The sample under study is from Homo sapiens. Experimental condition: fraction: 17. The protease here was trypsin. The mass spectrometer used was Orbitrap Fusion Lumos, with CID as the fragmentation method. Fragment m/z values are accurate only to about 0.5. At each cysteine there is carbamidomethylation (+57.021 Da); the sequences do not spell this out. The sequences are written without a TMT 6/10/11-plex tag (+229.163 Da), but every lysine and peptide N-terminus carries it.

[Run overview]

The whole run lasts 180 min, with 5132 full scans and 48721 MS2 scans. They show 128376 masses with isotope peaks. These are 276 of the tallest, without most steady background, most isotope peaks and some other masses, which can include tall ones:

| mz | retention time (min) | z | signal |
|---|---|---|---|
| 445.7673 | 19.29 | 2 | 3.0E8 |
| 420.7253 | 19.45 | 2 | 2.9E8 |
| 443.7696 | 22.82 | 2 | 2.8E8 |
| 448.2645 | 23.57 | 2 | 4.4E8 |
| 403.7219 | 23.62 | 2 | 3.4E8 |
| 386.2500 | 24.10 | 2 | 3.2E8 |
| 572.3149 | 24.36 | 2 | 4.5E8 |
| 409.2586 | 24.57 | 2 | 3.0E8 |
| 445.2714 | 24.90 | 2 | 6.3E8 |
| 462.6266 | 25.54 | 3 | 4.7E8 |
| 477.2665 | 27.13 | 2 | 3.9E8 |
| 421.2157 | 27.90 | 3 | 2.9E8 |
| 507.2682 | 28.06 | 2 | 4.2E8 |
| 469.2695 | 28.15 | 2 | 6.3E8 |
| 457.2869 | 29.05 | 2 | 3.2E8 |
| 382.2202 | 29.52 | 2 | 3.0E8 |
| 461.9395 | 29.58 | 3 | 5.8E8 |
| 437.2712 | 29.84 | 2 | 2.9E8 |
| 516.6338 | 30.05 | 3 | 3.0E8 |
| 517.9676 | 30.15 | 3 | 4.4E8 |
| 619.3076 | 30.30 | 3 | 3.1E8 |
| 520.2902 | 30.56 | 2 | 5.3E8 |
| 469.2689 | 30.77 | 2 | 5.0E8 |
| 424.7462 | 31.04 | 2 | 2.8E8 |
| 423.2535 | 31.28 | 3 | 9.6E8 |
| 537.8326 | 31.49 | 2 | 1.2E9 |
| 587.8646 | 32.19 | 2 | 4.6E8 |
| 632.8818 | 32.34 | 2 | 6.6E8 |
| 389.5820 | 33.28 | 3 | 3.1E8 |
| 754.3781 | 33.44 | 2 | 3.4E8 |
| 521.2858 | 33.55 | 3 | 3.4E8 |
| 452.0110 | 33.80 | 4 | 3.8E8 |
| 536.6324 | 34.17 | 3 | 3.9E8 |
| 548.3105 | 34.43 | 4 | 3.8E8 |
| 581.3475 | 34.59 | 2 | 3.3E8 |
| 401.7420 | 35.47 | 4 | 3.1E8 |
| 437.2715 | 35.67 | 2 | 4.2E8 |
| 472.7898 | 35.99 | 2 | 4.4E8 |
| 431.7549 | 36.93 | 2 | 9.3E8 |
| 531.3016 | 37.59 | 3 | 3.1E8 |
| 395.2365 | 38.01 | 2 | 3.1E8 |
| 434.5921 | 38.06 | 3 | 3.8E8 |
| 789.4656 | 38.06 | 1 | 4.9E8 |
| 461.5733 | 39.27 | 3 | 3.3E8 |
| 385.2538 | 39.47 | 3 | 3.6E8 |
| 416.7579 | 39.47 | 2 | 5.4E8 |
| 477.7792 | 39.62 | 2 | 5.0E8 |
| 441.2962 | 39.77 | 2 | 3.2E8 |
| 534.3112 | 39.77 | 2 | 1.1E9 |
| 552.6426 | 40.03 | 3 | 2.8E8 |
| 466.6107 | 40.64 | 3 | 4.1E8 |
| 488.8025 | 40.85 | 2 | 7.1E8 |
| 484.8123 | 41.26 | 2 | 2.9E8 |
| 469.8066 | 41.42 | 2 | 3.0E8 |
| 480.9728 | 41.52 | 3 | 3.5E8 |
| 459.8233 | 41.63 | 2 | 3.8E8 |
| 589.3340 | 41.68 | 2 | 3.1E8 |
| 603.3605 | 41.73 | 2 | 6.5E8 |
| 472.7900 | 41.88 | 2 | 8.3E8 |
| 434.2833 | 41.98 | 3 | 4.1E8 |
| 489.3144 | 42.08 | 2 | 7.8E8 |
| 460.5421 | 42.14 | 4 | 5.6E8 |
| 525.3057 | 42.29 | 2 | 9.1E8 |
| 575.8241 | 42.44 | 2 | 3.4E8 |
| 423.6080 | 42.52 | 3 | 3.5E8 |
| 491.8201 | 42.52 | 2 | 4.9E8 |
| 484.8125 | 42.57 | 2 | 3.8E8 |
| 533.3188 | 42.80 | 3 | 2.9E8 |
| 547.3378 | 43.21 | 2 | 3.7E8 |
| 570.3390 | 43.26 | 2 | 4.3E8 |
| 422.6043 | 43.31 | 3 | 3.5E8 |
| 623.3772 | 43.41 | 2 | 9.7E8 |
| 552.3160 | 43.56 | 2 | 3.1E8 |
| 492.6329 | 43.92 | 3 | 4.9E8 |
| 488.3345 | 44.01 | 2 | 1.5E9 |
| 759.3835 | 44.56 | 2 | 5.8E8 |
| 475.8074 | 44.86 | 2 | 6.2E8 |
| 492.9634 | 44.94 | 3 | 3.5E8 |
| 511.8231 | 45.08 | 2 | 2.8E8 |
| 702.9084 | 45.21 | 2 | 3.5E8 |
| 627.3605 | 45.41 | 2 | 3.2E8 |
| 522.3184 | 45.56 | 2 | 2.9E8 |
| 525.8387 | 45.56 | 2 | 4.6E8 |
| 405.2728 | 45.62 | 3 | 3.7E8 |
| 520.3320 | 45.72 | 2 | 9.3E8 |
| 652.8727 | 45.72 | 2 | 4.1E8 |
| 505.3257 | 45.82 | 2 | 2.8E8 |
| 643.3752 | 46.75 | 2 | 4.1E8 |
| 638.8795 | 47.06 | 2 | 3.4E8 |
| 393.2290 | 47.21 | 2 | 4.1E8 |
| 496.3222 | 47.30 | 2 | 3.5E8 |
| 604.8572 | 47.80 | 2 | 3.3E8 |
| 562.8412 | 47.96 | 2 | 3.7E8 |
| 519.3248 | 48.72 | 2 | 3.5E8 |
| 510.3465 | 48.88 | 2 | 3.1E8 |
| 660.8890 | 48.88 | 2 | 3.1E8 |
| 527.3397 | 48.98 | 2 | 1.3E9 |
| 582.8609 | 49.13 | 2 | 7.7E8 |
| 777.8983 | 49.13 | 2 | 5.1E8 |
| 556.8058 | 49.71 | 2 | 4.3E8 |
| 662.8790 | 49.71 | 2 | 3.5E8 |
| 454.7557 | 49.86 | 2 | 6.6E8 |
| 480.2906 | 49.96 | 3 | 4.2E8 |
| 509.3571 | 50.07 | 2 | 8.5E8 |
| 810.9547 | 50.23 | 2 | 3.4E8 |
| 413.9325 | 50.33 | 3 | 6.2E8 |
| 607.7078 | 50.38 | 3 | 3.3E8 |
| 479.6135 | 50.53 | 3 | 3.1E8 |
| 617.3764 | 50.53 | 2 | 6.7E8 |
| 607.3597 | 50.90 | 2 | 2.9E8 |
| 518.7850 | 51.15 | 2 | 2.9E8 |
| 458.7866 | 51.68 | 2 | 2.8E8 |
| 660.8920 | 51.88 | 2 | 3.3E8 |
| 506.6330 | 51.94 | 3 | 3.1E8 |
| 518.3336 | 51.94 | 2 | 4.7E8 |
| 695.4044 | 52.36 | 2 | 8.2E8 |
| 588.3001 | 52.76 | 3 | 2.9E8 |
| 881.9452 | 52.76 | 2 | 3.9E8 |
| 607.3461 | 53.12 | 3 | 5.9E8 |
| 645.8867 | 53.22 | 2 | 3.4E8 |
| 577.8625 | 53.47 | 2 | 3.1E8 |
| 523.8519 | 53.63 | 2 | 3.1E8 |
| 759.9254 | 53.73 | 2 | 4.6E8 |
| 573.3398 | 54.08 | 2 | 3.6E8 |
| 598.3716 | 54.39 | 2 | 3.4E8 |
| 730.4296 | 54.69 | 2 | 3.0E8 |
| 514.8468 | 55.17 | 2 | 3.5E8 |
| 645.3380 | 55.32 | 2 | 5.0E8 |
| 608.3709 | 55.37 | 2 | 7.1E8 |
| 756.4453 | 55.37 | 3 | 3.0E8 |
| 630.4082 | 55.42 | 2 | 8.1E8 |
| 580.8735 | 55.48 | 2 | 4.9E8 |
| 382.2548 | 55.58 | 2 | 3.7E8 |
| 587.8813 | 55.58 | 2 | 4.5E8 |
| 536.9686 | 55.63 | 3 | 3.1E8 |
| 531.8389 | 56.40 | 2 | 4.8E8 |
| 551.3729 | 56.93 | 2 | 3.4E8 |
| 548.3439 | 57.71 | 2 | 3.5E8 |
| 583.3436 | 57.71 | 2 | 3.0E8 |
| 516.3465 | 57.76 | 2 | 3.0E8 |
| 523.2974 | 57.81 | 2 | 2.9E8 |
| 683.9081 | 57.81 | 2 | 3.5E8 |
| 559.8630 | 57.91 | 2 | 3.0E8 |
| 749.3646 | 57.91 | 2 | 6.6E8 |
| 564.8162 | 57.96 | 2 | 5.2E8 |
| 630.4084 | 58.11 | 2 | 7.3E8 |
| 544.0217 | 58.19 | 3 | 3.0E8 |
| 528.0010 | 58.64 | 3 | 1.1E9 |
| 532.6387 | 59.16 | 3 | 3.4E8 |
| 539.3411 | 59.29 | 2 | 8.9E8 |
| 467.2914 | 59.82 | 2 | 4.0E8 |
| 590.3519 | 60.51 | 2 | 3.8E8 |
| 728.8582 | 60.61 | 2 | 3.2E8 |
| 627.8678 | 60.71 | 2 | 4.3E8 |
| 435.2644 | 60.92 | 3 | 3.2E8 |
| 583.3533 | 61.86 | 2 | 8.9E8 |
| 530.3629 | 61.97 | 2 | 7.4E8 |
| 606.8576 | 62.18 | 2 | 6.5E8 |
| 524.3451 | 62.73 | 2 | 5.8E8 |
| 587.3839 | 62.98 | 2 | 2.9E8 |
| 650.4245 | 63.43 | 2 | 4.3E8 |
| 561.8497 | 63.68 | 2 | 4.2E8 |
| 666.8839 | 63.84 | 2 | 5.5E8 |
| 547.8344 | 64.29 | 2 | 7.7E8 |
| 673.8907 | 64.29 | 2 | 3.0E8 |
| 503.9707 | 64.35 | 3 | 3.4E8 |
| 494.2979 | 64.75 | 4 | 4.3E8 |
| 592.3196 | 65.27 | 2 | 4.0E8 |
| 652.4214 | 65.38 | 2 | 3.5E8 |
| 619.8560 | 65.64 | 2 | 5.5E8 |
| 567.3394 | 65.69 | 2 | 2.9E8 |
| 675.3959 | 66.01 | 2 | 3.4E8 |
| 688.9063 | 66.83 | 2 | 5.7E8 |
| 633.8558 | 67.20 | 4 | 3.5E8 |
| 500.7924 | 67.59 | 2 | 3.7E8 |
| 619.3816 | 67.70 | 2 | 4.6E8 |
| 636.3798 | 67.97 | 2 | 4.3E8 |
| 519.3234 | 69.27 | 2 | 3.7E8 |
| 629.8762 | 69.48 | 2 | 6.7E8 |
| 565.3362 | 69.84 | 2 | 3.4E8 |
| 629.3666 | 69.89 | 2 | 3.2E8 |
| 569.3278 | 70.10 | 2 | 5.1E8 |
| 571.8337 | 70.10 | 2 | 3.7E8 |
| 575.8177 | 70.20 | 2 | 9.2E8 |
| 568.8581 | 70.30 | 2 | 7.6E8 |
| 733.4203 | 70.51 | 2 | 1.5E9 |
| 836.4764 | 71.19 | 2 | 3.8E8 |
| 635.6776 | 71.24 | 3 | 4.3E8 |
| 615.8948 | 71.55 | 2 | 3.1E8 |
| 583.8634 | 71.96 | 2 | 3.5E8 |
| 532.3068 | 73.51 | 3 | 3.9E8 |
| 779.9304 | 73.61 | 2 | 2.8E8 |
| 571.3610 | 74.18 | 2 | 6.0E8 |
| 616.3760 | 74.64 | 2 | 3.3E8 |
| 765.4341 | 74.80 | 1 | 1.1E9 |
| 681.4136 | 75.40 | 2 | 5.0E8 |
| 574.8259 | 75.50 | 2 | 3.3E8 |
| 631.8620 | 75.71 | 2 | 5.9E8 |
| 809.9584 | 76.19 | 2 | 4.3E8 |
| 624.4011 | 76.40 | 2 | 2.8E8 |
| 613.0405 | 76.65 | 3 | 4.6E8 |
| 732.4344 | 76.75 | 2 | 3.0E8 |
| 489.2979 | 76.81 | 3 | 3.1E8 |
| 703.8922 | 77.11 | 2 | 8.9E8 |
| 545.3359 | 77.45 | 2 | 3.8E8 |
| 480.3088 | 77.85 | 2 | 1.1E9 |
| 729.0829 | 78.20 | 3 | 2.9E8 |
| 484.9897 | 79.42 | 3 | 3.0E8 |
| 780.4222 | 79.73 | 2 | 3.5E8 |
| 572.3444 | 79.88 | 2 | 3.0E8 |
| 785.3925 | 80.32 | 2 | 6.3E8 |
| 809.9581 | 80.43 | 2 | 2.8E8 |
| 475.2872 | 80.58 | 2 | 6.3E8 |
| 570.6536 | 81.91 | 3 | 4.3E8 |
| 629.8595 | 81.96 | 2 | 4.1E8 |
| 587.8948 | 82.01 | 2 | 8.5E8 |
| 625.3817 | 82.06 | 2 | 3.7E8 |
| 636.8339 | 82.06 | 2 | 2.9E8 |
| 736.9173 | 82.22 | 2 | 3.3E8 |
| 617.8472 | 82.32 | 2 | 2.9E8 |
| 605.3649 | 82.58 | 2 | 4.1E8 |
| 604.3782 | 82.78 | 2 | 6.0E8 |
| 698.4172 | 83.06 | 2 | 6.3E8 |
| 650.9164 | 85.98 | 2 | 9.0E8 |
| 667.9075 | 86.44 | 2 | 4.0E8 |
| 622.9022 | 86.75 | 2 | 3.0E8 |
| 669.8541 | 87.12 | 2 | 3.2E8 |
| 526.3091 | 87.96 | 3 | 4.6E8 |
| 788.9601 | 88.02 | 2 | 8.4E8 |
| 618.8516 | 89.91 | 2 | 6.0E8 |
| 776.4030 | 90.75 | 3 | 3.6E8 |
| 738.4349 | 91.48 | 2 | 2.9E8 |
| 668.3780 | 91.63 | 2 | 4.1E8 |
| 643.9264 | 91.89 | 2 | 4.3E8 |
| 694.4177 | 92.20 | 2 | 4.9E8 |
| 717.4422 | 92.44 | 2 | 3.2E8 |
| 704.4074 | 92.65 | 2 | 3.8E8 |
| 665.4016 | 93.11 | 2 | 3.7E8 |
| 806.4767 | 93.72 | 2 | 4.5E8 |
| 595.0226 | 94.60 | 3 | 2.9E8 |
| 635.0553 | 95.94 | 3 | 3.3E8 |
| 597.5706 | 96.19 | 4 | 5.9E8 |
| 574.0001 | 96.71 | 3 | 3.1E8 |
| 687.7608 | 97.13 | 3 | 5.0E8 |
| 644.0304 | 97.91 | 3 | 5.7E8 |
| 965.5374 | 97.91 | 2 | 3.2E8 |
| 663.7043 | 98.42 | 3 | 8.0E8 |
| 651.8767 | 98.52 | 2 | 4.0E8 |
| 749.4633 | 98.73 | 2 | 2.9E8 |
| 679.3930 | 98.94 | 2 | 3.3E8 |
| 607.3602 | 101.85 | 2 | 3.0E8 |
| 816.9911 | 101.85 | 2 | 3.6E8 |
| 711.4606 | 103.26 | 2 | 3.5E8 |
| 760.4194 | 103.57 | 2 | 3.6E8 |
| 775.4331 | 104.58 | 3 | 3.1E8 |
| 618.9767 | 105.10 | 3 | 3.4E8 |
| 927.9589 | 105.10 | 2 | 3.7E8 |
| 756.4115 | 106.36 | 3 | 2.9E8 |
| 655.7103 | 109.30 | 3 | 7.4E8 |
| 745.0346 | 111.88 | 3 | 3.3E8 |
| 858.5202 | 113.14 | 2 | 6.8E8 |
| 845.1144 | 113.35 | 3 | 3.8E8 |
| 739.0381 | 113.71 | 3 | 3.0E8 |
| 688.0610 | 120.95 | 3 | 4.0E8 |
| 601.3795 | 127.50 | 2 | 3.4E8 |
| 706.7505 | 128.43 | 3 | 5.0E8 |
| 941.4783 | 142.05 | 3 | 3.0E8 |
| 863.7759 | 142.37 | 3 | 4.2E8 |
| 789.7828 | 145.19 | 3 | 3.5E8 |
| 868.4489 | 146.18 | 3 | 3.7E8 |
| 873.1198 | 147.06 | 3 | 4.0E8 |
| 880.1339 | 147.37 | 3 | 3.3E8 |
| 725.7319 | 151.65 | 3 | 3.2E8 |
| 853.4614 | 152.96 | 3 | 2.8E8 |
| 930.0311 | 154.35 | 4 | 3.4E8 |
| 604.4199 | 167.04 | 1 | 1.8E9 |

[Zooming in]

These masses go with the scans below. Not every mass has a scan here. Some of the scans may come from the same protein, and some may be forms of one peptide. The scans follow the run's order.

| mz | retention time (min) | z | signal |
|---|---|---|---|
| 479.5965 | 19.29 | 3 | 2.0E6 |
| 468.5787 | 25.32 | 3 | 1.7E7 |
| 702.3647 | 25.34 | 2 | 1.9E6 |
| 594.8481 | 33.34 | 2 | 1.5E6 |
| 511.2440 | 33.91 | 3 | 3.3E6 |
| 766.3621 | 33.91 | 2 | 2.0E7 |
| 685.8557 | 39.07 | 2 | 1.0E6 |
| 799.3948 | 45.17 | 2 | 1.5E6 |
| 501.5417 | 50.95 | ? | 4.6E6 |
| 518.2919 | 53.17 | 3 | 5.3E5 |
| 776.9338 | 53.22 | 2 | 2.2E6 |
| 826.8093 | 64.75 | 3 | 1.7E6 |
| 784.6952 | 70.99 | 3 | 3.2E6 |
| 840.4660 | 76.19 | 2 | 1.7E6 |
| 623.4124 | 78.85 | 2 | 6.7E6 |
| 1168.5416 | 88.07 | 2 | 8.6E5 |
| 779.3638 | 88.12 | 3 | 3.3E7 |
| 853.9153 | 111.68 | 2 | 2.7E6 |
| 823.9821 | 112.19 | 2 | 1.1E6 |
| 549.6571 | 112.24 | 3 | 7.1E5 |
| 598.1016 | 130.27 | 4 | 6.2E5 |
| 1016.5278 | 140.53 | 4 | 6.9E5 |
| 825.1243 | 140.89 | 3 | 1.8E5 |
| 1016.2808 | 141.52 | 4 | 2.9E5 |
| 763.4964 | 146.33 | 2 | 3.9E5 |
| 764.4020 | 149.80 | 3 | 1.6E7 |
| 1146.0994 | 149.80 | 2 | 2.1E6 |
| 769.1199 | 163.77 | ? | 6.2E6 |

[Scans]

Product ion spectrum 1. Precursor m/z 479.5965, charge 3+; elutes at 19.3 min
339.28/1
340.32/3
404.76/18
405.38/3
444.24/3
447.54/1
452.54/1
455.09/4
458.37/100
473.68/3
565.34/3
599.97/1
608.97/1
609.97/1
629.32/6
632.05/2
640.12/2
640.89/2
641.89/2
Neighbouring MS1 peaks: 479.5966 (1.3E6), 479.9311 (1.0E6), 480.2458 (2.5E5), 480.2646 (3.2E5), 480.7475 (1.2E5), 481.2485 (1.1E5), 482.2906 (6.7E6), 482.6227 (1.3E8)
Match: HM[Oxidation]DEFKR
Probability correct: 90%
Other possibilities: -
Ion assignments:
340.32 y3++
404.76 y4++
629.32 b3+
444.24 b5-H2O++
473.68 parent-H2O+++

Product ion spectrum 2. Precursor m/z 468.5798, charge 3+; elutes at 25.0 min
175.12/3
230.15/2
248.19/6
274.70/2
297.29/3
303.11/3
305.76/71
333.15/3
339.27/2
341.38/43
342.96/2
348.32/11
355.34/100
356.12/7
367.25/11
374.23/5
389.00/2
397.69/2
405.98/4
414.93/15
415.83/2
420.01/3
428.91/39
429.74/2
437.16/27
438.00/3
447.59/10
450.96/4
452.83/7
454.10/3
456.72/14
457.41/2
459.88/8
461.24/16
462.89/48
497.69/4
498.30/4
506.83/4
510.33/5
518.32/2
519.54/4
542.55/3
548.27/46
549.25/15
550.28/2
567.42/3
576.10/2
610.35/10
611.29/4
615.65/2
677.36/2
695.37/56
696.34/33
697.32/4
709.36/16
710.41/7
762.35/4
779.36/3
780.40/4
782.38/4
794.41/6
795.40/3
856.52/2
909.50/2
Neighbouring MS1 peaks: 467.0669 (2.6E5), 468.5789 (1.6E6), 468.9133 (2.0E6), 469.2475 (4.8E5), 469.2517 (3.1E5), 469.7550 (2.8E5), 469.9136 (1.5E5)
Match: HQDVFSSAQR
Probability correct: 99%
Other possibilities: -
Ion assignments:
175.12 y1+
303.11 y2+
374.23 y3+
461.24 y4+
548.27 y5+
274.70 y5++
695.37 y6+
348.32 y6++
794.41 y7+
909.50 y8+
367.25 b1+
248.19 b2++
610.35 b3+
305.76 b3++
709.36 b4+
355.34 b4++
856.52 b5+
428.91 b5++
462.89 parent-H2O+++
549.25 y5+ 13C
611.29 b3+ 13C
710.41 b4+ 13C
795.40 y7+ 13C

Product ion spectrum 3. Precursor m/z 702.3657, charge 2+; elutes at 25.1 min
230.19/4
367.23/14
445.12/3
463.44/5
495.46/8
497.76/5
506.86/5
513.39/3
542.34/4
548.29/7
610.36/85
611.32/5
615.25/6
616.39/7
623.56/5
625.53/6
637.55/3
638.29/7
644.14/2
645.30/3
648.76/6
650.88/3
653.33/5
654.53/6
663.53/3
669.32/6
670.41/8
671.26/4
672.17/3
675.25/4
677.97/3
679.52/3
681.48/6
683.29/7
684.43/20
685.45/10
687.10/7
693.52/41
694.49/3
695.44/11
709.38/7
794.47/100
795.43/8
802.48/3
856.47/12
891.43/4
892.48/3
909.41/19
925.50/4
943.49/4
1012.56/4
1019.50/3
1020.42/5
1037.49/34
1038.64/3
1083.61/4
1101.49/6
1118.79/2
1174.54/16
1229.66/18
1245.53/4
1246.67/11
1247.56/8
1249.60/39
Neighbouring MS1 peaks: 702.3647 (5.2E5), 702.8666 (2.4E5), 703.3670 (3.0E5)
The same neutral mass as scan 2, in a different charge state and at about the same time. Recurring here: scan 2's b1+, b3+, b4+, b5+, y5+, y6+, y7+ and y8+.
Match: HQDVFSSAQR
Probability correct: 99%
Other possibilities: -
Ion assignments:
548.29 y5+
695.44 y6+
794.47 y7+
909.41 y8+
1037.49 y9+
367.23 b1+
610.36 b3+
709.38 b4+
856.47 b5+
943.49 b6+
1101.49 b8+
1229.66 b9+
891.43 y8-H2O+
1019.50 y9-H2O+
1020.42 y9-NH3+
925.50 b6-H2O+
1012.56 b7-H2O+
1083.61 b8-H2O+
681.48 a4+
693.52 parent-H2O++
611.32 b3+ 13C
795.43 y7+ 13C
1038.64 y9+ 13C

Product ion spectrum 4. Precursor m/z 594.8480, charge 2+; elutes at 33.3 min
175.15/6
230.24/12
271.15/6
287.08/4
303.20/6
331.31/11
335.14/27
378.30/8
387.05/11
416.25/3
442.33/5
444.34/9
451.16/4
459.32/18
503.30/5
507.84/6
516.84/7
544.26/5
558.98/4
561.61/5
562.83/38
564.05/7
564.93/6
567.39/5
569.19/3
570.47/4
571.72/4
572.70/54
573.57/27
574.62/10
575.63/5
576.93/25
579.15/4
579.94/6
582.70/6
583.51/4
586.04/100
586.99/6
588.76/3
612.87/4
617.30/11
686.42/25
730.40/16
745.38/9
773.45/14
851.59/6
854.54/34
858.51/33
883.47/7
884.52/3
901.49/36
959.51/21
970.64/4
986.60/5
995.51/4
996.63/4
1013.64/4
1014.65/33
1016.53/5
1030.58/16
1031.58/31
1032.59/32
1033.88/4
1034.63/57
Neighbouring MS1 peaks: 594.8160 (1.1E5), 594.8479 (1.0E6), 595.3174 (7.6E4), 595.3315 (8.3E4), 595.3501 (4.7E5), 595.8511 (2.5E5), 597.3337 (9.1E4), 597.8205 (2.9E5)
Match: TQINSQLR
Probability correct: 99%
Other possibilities: -
Ion assignments:
175.15 y1+
416.25 y3+
503.30 y4+
617.30 y5+
730.40 y6+
858.51 y7+
331.31 b1+
459.32 b2+
686.42 b4+
773.45 b5+
901.49 b6+
1014.65 b7+
271.15 y2-NH3+
442.33 b2-NH3+
883.47 b6-H2O+
303.20 a1+
986.60 a7+
586.04 parent-H2O++

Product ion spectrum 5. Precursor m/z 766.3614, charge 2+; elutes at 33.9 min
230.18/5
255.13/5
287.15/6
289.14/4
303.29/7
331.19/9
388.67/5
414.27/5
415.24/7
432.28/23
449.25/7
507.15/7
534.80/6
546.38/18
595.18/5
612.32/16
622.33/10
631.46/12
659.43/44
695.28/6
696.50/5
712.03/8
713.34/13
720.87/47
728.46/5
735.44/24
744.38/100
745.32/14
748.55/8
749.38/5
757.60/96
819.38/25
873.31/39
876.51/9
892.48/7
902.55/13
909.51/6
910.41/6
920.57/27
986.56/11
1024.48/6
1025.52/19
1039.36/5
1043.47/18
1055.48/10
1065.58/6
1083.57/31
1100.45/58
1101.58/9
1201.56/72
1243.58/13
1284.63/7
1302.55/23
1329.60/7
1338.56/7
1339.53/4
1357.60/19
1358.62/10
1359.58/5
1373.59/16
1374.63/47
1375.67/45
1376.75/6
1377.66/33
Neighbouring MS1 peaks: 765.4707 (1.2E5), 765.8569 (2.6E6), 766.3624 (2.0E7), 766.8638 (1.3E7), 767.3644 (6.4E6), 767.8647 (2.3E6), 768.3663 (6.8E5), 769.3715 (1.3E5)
Match: TTGGICTYCNR
Probability correct: 99%
Other possibilities: -
Ion assignments:
289.14 y2+
449.25 y3+
612.32 y4+
713.34 y5+
873.31 y6+
986.56 y7+
1043.47 y8+
1100.45 y9+
1201.56 y10+
331.19 b1+
432.28 b2+
546.38 b4+
659.43 b5+
819.38 b6+
920.57 b7+
1083.57 b8+
1243.58 b9+
1357.60 b10+
595.18 y4-NH3+
695.28 y5-H2O+
1025.52 y8-H2O+
414.27 b2-H2O+
415.24 b2-NH3+
902.55 b7-H2O+
1065.58 b8-H2O+
303.29 a1+
631.46 a5+
892.48 a7+
1329.60 a10+
757.60 parent-H2O++
1101.58 y9+ 13C
1358.62 b10+ 13C

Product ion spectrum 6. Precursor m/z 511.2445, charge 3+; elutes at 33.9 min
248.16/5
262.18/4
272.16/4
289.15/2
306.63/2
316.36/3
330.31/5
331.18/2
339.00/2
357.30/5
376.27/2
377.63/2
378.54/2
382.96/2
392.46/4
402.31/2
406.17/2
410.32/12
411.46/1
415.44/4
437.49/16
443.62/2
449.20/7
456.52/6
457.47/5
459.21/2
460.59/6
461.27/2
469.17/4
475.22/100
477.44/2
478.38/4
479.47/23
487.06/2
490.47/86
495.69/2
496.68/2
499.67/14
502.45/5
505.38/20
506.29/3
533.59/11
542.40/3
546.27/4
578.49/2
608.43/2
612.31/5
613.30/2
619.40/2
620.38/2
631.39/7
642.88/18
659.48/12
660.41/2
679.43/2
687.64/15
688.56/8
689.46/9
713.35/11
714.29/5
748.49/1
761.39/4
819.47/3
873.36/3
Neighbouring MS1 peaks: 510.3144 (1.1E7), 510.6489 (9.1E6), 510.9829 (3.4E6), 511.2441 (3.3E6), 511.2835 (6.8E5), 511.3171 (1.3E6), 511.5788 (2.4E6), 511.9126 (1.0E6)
Same neutral mass as scan 5, in a different charge state and at about the same time. Shared peaks include scan 5's b4+, b5+, b6+, y3+, y4+, y5+ and y6+.
Match: TTGGICTYCNR
Probability correct: 90%
Other possibilities: -
Ion assignments:
449.20 y3+
612.31 y4+
713.35 y5+
357.30 y5++
873.36 y6+
437.49 y6++
546.27 b4+
659.48 b5+
819.47 b6+
410.32 b6++
533.59 b8-H2O++
505.38 parent-H2O+++
613.30 y4+ 13C
660.41 b5+ 13C
714.29 y5+ 13C

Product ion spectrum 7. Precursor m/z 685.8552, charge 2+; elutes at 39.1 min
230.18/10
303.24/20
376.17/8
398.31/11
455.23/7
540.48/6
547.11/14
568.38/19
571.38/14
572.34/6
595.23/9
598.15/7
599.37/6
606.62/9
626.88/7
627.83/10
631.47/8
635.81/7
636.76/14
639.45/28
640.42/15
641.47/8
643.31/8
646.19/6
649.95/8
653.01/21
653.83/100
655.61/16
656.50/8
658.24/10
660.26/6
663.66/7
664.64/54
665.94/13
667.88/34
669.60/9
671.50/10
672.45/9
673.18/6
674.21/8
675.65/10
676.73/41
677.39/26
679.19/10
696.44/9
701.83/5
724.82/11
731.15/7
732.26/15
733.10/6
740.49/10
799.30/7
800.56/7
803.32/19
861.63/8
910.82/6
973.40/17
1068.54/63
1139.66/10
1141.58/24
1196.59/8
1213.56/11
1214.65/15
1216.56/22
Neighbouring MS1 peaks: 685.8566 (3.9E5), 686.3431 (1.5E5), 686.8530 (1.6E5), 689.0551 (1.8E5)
Match: PAGIAGPCDAGR
Probability correct: 99%
Other possibilities: -
Ion assignments:
303.24 y3+
732.26 y7+
803.32 y8+
973.40 y10+
398.31 b2+
455.23 b3+
568.38 b4+
639.45 b5+
696.44 b6+
1068.54 b9+
1139.66 b10+
1196.59 b11+
658.24 y6-NH3+
540.48 a4+
676.73 parent-H2O++
640.42 b5+ 13C
733.10 y7+ 13C

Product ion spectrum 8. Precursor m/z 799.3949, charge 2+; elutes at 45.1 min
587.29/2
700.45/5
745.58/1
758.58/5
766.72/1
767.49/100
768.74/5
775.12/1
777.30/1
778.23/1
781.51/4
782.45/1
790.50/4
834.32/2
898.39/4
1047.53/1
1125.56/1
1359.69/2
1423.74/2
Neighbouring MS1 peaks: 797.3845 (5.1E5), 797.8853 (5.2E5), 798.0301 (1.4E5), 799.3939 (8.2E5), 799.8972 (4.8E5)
Match: ATANLPSYNM[Oxidation]DR
Probability correct: 90%
Other possibilities: -
Ion assignments:
898.39 y7+
587.29 b4+
700.45 b5+
1047.53 b8+
1423.74 b11+
790.50 parent-H2O++

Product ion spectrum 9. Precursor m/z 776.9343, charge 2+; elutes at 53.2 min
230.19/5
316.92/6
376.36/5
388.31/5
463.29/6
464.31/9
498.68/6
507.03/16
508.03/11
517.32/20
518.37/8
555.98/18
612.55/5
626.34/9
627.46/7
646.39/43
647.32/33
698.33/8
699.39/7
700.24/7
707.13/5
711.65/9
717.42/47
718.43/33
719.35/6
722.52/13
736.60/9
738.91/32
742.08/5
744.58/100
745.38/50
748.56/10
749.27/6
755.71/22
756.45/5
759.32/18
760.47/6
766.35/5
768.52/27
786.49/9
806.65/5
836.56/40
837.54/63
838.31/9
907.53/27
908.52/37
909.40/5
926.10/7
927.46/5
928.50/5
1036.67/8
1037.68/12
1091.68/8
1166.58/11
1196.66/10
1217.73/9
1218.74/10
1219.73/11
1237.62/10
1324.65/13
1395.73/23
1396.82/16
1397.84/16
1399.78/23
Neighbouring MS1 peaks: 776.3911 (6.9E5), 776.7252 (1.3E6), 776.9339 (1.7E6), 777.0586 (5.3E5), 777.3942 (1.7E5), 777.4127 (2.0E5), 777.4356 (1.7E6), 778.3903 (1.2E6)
Match: SAEEAPLYSK
Probability correct: 99%
Other possibilities: -
Ion assignments:
376.36 y1+
463.29 y2+
626.34 y3+
836.56 y5+
907.53 y6+
1036.67 y7+
388.31 b2+
517.32 b3+
646.39 b4+
717.42 b5+
927.46 b7+
722.52 y4-NH3+
1218.74 y9-H2O+
1219.73 y9-NH3+
786.49 a6+
518.37 b3+ 13C

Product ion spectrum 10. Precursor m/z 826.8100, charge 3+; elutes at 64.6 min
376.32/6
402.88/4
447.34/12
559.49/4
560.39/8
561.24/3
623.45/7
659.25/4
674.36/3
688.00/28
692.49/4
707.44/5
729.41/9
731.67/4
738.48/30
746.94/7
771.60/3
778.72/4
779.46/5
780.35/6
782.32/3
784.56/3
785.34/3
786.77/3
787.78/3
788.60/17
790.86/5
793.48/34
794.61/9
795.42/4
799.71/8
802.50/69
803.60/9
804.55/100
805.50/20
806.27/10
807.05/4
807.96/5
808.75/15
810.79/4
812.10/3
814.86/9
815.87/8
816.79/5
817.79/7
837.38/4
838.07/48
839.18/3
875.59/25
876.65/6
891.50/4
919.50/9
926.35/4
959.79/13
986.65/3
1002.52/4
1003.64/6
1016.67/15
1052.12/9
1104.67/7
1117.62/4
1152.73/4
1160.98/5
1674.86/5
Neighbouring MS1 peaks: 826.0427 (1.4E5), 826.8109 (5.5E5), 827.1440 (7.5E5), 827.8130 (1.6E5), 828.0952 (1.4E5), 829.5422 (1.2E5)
Match: KSTGSPTQETQAPFIAK
Probability correct: 99%
Other possibilities: -
Ion assignments:
376.32 y1+
447.34 y2+
560.39 y3+
707.44 y4+
804.55 y5+
402.88 y5++
875.59 y6+
1003.64 y7+
1104.67 y8+
674.36 b2+
919.50 b5+
1016.67 b6+
1117.62 b7+
623.45 b8++
688.00 b9++
738.48 b10++
802.50 b11++
1674.86 b12+
838.07 b12++
959.79 b14++
1052.12 b16++
986.65 y7-NH3+
771.60 y12-H2O++
729.41 b10-H2O++
793.48 b11-H2O++
561.24 y3+ 13C
805.50 y5+ 13C
876.65 y6+ 13C

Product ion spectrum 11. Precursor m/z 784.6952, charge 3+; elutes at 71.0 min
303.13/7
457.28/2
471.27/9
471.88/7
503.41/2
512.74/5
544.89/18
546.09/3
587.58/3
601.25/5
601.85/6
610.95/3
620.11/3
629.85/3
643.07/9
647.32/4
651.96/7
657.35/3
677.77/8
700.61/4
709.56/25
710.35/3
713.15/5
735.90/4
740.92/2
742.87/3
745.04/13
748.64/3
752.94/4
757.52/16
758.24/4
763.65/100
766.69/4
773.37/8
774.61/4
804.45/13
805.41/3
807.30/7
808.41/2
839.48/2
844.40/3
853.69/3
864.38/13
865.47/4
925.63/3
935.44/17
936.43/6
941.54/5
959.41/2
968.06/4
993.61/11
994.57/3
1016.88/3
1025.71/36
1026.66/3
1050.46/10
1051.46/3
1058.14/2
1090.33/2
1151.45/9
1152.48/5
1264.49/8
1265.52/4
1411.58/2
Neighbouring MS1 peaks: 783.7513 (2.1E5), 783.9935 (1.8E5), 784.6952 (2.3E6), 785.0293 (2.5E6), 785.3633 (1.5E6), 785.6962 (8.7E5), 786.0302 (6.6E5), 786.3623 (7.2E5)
Match: CLPGFHM[Oxidation]LTDAGCTQDQR
Probability correct: 99%
Other possibilities: -
Ion assignments:
303.13 y2+
647.32 y5+
807.30 y6+
864.38 y7+
935.44 y8+
1050.46 y9+
1151.45 y10+
1264.49 y11+
1411.58 y12+
925.63 y16++
503.41 b2+
657.35 b4+
804.45 b5+
941.54 b6+
471.27 b6++
544.89 b7++
651.96 b9++
709.56 b10++
745.04 b11++
773.37 b12++
968.06 b15++
1025.71 b16++
643.07 b9-H2O++
735.90 b11-H2O++
844.40 b13-H2O++
805.41 b5+ 13C
808.41 y6+ 13C
865.47 y7+ 13C
936.43 y8+ 13C
1051.46 y9+ 13C
1152.48 y10+ 13C
1265.52 y11+ 13C

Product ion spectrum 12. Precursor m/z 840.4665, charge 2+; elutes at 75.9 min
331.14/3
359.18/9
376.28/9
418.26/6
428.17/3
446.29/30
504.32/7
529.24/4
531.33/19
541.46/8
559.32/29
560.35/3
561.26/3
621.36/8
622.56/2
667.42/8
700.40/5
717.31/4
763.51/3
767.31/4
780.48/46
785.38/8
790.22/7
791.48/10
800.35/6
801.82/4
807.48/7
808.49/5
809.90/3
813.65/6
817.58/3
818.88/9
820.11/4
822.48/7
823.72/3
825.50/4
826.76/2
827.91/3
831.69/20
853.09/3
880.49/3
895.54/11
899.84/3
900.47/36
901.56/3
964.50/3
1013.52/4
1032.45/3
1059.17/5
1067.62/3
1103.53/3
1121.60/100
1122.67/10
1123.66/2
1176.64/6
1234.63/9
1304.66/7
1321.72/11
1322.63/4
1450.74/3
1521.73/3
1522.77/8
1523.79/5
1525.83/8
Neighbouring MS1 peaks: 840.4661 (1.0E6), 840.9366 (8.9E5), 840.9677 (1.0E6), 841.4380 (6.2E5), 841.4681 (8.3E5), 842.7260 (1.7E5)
Match: ESIPEDLYQK
Probability correct: 99%
Other possibilities: -
Ion assignments:
376.28 y1+
504.32 y2+
667.42 y3+
780.48 y4+
895.54 y5+
1121.60 y7+
561.26 y7++
1234.63 y8+
1321.72 y9+
359.18 b1+
446.29 b2+
559.32 b3+
785.38 b5+
900.47 b6+
1013.52 b7+
1176.64 b8+
763.51 y4-NH3+
1103.53 y7-H2O+
428.17 b2-H2O+
541.46 b3-H2O+
331.14 a1+
418.26 a2+
531.33 a3+
831.69 parent-H2O++
560.35 b3+ 13C
901.56 b6+ 13C
1122.67 y7+ 13C
1322.63 y9+ 13C

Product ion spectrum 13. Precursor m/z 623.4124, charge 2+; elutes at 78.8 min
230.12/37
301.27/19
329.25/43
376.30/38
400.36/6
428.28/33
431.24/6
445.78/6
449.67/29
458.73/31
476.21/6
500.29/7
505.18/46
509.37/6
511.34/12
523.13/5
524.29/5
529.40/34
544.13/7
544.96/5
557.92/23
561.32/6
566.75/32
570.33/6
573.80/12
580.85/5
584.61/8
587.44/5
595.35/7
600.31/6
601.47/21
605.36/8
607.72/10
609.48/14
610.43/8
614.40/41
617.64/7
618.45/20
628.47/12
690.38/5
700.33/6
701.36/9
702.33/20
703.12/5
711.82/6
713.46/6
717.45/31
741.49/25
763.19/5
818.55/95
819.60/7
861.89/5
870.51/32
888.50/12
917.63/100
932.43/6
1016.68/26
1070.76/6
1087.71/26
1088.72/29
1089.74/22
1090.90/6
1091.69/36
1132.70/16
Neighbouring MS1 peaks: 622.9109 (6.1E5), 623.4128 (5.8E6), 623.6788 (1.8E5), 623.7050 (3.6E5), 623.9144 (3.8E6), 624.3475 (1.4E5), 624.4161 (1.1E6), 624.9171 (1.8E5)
Match: VVTVLEK
Probability correct: 99%
Other possibilities: -
Ion assignments:
376.30 y1+
505.18 y2+
618.45 y3+
717.45 y4+
818.55 y5+
917.63 y6+
329.25 b1+
428.28 b2+
529.40 b3+
628.47 b4+
741.49 b5+
870.51 b6+
601.47 y3-NH3+
511.34 b3-H2O+
301.27 a1+
400.36 a2+
614.40 parent-H2O++
819.60 y5+ 13C

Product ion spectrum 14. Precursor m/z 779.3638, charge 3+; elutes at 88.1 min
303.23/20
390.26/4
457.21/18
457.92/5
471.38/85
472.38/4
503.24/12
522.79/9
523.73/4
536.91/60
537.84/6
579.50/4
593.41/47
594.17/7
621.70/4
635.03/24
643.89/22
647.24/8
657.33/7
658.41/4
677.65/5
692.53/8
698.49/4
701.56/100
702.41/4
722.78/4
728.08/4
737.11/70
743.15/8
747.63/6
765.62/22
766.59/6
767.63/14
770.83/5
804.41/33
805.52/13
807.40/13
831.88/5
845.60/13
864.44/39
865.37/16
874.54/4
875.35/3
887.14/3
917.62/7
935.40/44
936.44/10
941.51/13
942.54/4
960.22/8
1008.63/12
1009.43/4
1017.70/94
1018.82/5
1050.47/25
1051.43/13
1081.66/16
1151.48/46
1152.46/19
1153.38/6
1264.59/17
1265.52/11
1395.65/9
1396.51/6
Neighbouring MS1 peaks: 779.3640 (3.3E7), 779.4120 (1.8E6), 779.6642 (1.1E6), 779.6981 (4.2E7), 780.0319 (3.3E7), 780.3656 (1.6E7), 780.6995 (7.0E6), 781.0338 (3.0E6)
Against scan 11, the neutral mass is about 15.99 Da lighter. The peaks in common include scan 11's y2+, y5+, y6+, y7+, y8+, y9+, y10+ and y11+. Shifted by that mass, divided by the ion's charge: scan 11's b7++ to 536.91, b9++ to 643.89, b10++ to 701.56, b11++ to 737.11, b12++ to 765.62.
Match: CLPGFHMLTDAGCTQDQR
Probability correct: 99%
Other possibilities: -
Ion assignments:
303.23 y2+
647.24 y5+
807.40 y6+
864.44 y7+
935.40 y8+
1050.47 y9+
1151.48 y10+
1264.59 y11+
1395.65 y12+
698.49 y12++
917.62 y16++
390.26 b1+
503.24 b2+
657.33 b4+
804.41 b5+
941.51 b6+
471.38 b6++
536.91 b7++
593.41 b8++
643.89 b9++
701.56 b10++
737.11 b11++
765.62 b12++
845.60 b13++
960.22 b15++
1017.70 b16++
1081.66 b17++
635.03 b9-H2O++
692.53 b10-H2O++
728.08 b11-H2O++
1008.63 b16-H2O++
805.52 b5+ 13C
865.37 y7+ 13C
936.44 y8+ 13C
942.54 b6+ 13C
1051.43 y9+ 13C
1152.46 y10+ 13C
1265.52 y11+ 13C
1396.51 y12+ 13C

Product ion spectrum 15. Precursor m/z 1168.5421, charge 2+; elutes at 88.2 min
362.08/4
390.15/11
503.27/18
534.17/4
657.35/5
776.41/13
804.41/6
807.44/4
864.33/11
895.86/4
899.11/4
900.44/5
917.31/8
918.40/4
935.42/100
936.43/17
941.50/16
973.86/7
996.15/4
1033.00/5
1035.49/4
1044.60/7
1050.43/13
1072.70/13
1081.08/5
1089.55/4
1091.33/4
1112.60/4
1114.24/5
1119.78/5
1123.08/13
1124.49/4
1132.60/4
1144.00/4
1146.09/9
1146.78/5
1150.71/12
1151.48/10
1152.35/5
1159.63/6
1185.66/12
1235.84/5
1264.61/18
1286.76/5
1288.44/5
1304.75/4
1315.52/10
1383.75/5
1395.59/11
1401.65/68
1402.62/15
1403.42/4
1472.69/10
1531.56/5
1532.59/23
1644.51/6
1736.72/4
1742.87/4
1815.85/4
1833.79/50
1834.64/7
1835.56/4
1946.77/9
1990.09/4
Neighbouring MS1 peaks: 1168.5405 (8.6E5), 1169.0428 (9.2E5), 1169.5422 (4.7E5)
Same neutral mass as scan 14, in a different charge state and at about the same time. Shared peaks include scan 14's b6+, y6+, y7+, y8+, y9+, y10+, y11+ and y12+.
Match: CLPGFHMLTDAGCTQDQR
Probability correct: 99%
Other possibilities: -
Ion assignments:
807.44 y6+
864.33 y7+
935.42 y8+
1050.43 y9+
1151.48 y10+
1264.61 y11+
1395.59 y12+
1532.59 y13+
1736.72 y15+
1833.79 y16+
1946.77 y17+
973.86 y17++
390.15 b1+
503.27 b2+
657.35 b4+
804.41 b5+
941.50 b6+
1185.66 b8+
1286.76 b9+
1401.65 b10+
1472.69 b11+
895.86 b14++
1815.85 y16-H2O+
1383.75 b10-H2O+
362.08 a1+
776.41 a5+
1044.60 a7+
917.31 y16++ or y8-H2O+
1072.70 b7+ or b17-H2O++
1159.63 parent-H2O++
936.43 y8+ 13C
1152.35 y10+ 13C
1402.62 b10+ 13C
1834.64 y16+ 13C

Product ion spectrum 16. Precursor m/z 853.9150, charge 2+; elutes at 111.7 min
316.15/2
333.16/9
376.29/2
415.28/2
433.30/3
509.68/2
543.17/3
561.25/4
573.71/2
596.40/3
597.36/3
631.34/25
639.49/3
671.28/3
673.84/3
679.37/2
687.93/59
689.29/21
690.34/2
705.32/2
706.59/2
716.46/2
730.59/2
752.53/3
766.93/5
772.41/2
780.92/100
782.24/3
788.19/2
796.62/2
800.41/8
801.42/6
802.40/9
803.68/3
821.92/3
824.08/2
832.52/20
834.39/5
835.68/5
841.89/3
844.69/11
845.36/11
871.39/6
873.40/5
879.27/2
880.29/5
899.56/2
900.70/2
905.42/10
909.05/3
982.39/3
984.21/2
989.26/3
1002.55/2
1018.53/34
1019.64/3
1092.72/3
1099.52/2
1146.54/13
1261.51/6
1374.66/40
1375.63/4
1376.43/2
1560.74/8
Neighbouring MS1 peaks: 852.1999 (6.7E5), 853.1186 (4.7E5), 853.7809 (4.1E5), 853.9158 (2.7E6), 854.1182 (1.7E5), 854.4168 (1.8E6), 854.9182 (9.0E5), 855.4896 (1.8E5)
Match: MTDQEAIQDLWQ
Probability correct: 99%
Other possibilities: -
Ion assignments:
561.25 y4+
689.29 y5+
802.40 y6+
873.40 y7+
705.32 b4+
834.39 b5+
905.42 b6+
1018.53 b7+
1146.54 b8+
1261.51 b9+
1374.66 b10+
1560.74 b11+
316.15 y2-NH3+
543.17 y4-H2O+
671.28 y5-H2O+
333.16 y2+ or a1+
844.69 parent-H2O++
690.34 y5+ 13C
1019.64 b7+ 13C
1375.63 b10+ 13C

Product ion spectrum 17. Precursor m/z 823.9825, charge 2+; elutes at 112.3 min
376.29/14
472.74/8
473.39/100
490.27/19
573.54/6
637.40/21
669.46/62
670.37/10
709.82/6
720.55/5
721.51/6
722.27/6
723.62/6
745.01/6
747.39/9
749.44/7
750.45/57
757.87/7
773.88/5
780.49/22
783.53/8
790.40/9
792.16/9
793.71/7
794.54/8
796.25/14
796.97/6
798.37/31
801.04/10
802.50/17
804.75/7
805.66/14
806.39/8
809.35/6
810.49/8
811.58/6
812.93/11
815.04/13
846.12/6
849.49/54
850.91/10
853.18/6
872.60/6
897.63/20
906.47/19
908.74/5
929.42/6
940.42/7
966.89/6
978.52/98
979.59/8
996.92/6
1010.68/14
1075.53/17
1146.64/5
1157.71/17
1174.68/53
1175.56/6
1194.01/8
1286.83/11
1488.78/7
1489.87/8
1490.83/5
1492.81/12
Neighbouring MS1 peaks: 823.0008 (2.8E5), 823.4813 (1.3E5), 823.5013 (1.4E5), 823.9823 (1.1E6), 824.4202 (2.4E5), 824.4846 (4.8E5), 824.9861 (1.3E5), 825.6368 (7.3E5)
Match: MEFLVEPVPK
Probability correct: 99%
Other possibilities: -
Ion assignments:
376.29 y1+
473.39 y2+
669.46 y4+
798.37 y5+
897.63 y6+
1010.68 y7+
1157.71 y8+
1286.83 y9+
490.27 b2+
637.40 b3+
750.45 b4+
849.49 b5+
978.52 b6+
1075.53 b7+
1174.68 b8+
780.49 y5-H2O+
1146.64 a8+
815.04 parent-H2O++
670.37 y4+ 13C
979.59 b6+ 13C
1175.56 b8+ 13C

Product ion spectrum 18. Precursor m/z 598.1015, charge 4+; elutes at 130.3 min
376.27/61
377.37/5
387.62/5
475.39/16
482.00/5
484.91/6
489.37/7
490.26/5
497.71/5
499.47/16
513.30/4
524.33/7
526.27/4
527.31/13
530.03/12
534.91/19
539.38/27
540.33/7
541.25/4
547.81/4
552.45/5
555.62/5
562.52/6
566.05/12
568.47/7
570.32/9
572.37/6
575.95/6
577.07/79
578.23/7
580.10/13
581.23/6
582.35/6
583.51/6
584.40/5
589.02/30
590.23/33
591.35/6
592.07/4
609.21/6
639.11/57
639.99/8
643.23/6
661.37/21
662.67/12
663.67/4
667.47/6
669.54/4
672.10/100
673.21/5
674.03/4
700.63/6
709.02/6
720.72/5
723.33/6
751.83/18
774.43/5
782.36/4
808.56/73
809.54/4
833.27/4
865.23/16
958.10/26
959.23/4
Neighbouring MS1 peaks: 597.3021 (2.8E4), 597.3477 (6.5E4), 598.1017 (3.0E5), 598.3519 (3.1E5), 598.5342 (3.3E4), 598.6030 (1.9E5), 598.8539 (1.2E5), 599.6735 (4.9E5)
Match: GHLHLLETSIDGILADVK
Probability correct: 99%
Other possibilities: -
Ion assignments:
376.27 y1+
475.39 y2+
590.23 y3+
661.37 y4+
774.43 y5+
566.05 b8++
751.83 b12++
808.56 b13++
539.38 b13+++
865.23 b14++
577.07 b14+++
958.10 b16++
639.11 b16+++
572.37 y3-H2O+
672.10 b17+++ or y11-H2O++
377.37 y1+ 13C
591.35 y3+ 13C

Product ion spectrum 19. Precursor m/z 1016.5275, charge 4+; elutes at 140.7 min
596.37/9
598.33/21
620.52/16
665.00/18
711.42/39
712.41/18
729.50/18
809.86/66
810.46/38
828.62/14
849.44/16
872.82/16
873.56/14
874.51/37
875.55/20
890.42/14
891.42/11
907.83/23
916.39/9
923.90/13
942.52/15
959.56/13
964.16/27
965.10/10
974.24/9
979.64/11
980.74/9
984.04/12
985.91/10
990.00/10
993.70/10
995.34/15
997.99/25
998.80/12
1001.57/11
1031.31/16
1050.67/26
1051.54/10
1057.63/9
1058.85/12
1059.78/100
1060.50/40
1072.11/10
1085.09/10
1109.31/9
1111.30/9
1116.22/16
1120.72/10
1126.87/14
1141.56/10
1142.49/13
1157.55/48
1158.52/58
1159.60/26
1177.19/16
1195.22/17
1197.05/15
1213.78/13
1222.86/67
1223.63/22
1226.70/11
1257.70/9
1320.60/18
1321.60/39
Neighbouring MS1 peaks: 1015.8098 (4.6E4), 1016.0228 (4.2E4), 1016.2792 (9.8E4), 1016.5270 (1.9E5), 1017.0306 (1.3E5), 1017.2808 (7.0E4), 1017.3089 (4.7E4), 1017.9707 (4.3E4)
Match: LITQMQLSLAESEASLGNTNIPASDHYVGPN[Deamidated]GFK selected as M+1
Probability correct: 50%
Other possibilities: -
Ion assignments:
849.44 y6+
809.86 y13++
1031.31 y17++
1059.78 y18++
1116.22 y19++
1195.22 y21++
1057.63 b7+
1257.70 b9+
1001.57 b17++
1058.85 b18++
1109.31 b19++
1222.86 b21++

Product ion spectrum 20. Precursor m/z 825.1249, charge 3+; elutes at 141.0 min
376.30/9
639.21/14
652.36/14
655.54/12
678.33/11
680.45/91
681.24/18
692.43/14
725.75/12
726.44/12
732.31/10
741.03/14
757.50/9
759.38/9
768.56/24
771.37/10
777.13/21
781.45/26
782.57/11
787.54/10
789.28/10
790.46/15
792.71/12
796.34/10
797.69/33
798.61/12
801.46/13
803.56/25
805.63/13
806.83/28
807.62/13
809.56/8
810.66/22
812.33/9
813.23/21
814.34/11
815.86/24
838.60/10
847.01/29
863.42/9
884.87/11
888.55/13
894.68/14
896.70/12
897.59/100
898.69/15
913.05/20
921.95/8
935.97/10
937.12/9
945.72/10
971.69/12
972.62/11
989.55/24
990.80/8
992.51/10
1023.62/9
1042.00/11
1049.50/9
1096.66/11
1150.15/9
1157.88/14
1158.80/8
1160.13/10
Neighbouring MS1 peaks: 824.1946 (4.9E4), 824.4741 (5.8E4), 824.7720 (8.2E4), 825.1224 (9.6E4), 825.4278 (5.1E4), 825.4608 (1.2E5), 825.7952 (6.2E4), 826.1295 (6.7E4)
Match: M[Oxidation]SVQ[Deamidated]PTVSLGGFEITPPVVLR
Probability correct: 85%
Other possibilities: -
Ion assignments:
680.45 y6+
781.45 y7+
894.68 y8+
1023.62 y9+
792.71 y15++
692.43 b4+
789.28 b5+
989.55 b7+
652.36 b11++
790.46 b13++
847.01 b14++
897.59 b15++
1150.15 b20++
771.37 b5-H2O+
782.57 y7+ 13C

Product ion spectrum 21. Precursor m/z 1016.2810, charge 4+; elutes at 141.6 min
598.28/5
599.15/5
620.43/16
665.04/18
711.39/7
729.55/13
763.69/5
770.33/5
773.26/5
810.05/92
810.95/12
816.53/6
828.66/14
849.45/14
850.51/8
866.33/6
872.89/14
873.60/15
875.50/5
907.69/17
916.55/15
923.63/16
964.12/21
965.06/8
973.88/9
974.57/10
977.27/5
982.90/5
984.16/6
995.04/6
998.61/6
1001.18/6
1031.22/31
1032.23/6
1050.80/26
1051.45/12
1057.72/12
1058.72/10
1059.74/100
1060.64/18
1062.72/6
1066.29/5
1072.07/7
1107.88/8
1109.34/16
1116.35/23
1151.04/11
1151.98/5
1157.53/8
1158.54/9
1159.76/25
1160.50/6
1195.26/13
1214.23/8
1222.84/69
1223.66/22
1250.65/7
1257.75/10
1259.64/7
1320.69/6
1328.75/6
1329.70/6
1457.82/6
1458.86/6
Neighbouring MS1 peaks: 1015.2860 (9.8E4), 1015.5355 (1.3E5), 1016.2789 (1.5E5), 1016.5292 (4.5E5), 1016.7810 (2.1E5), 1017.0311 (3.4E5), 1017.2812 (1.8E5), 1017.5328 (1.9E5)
Match: LITQMQLSLAESEASLGNTNIPASDHYVGPN[Deamidated]GFK
Probability correct: 80%
Other possibilities: -
Ion assignments:
849.45 y6+
810.05 y13++
923.63 y15++
1031.22 y17++
1059.74 y18++
1116.35 y19++
1159.76 y20++
1195.26 y21++
1259.64 y22++
816.53 b5+
1057.72 b7+
1257.75 b9+
1328.75 b10+
665.04 b10++
1457.82 b11+
729.55 b11++
1109.34 b19++
1222.84 b21++
916.55 a6+ or b15++
973.88 y26+++ or y16++
850.51 y6+ 13C
1329.70 b10+ 13C

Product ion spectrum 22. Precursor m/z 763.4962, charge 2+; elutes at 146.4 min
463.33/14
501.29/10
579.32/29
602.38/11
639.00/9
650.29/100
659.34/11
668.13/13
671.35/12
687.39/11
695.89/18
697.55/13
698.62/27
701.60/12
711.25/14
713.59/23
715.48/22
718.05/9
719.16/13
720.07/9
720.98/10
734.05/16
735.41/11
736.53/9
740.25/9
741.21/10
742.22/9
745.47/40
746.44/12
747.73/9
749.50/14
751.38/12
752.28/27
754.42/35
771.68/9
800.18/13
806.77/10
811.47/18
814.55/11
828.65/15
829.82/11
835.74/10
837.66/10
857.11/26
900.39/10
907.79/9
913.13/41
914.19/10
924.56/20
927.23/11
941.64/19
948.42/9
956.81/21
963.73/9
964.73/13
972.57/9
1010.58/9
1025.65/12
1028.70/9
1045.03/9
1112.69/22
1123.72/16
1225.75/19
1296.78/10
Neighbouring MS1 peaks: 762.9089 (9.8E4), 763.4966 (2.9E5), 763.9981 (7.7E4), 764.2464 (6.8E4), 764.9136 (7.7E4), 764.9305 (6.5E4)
Match: ALSTLLISIPLR
Probability correct: 99%
Other possibilities: -
Ion assignments:
698.62 y6+
811.47 y7+
924.56 y8+
1025.65 y9+
1112.69 y10+
1225.75 y11+
501.29 b3+
602.38 b4+
715.48 b5+
828.65 b6+
941.64 b7+
1028.70 b8+
697.55 b5-H2O+
1010.58 b8-H2O+
1123.72 b9-H2O+
687.39 a5+
754.42 parent-H2O++

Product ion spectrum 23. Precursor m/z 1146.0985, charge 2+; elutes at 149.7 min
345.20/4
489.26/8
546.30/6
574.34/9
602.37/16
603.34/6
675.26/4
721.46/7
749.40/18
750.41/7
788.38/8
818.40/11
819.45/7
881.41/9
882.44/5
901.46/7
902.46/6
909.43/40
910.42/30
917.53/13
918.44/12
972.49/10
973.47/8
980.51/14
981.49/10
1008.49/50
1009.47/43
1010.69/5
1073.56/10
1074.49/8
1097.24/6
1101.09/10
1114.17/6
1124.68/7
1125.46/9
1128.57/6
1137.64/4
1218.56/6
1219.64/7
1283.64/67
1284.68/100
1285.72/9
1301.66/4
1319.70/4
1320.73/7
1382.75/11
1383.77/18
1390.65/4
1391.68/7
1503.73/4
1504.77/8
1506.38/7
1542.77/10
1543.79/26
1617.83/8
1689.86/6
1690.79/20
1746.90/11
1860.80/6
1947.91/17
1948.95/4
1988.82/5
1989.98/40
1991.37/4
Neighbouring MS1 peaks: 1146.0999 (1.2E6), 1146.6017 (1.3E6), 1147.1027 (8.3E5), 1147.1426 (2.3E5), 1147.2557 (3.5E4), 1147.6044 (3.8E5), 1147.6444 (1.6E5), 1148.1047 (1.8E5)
Match: DSGLFCVPLTALLEQDQR
Probability correct: 99%
Other possibilities: -
Ion assignments:
546.30 y4+
675.26 y5+
788.38 y6+
901.46 y7+
972.49 y8+
1073.56 y9+
1283.64 y11+
1382.75 y12+
1542.77 y13+
1689.86 y14+
345.20 b1+
489.26 b3+
602.37 b4+
749.40 b5+
909.43 b6+
1008.49 b7+
1218.56 b9+
1319.70 b10+
1390.65 b11+
1503.73 b12+
1301.66 b10-H2O+
574.34 a4+
721.46 a5+
881.41 a6+
980.51 a7+
603.34 b4+ 13C
750.41 b5+ 13C
910.42 b6+ 13C
1074.49 y9+ 13C

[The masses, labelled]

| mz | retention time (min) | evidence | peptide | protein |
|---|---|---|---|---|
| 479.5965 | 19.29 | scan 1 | HM[Oxidation]DEFKR | LAMC2 |
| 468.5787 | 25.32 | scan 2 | HQDVFSSAQR | LAMC2 |
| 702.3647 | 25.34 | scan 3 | HQDVFSSAQR | LAMC2 |
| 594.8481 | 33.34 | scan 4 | TQINSQLR | LAMC2 |
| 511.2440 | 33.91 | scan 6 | TTGGICTYCNR | ZNF185 (or a close relative) |
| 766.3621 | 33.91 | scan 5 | TTGGICTYCNR | ZNF185 (or a close relative) |
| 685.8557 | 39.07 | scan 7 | PAGIAGPCDAGR | LAMC2 |
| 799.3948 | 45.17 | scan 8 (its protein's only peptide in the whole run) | ATANLPSYNM[Oxidation]DR | UBAC1 (rests on one peptide) |
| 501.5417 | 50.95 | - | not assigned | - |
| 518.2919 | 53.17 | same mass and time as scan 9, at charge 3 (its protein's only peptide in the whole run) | SAEEAPLYSK | PTPN18 (rests on one peptide) |
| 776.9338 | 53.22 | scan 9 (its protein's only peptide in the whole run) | SAEEAPLYSK | PTPN18 (rests on one peptide) |
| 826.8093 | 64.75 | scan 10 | KSTGSPTQETQAPFIAK | ZNF185 |
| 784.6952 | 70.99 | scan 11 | CLPGFHM[Oxidation]LTDAGCTQDQR | LAMC2 |
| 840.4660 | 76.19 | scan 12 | ESIPEDLYQK | HLCS |
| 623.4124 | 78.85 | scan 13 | VVTVLEK | HLCS |
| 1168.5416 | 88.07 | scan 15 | CLPGFHMLTDAGCTQDQR | LAMC2 |
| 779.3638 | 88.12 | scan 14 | CLPGFHMLTDAGCTQDQR | LAMC2 |
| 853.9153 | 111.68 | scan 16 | MTDQEAIQDLWQ | NPM1 |
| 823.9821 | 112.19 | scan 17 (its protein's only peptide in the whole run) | MEFLVEPVPK | ENGASE (rests on one peptide) |
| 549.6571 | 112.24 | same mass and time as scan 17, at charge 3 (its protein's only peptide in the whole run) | MEFLVEPVPK | ENGASE (rests on one peptide) |
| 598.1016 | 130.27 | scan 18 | GHLHLLETSIDGILADVK | LAMC2 |
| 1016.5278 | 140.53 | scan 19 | LITQMQLSLAESEASLGNTNIPASDHYVGPN[Deamidated]GFK selected as M+1 (only a guess) | LAMC2, if the peptide is right |
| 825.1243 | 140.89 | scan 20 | M[Oxidation]SVQ[Deamidated]PTVSLGGFEITPPVVLR | NPM1 |
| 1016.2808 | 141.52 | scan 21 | LITQMQLSLAESEASLGNTNIPASDHYVGPN[Deamidated]GFK (uncertain) | LAMC2, if the peptide is right |
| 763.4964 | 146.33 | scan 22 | ALSTLLISIPLR | HLCS |
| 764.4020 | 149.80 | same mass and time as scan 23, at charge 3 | DSGLFCVPLTALLEQDQR | ARHGAP18 |
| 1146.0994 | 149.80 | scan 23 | DSGLFCVPLTALLEQDQR | ARHGAP18 |
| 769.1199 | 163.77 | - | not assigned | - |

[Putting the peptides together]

- Scans 1, 2, 3, 4, 7, 11, 14, 15 and 18: 6 peptides of Laminin subunit gamma-2 (LAMC2, Q13753). These scans cover residues 116-133, 143-154, 236-245, 888-894, 1132-1139 and 1154-1171 of its 1193 residues. Scans 19 and 21 may belong here too.
- Scans 5, 6 and 10: 2 peptides of Isoform 2 of Zinc finger protein 185 (ZNF185, O15231-2). These scans cover residues 62-78 and 387-397 of its 452 residues. 1 of the peptides could also come from a close relative.
- Scans 12, 13 and 22: 3 peptides of Biotin--protein ligase (HLCS, P50747). These scans cover residues 223-232, 520-531 and 640-646 of its 726 residues.
- Scans 16 and 20: 2 peptides of Nucleophosmin (NPM1, P06748). These scans cover residues 81-101 and 278-289 of its 294 residues.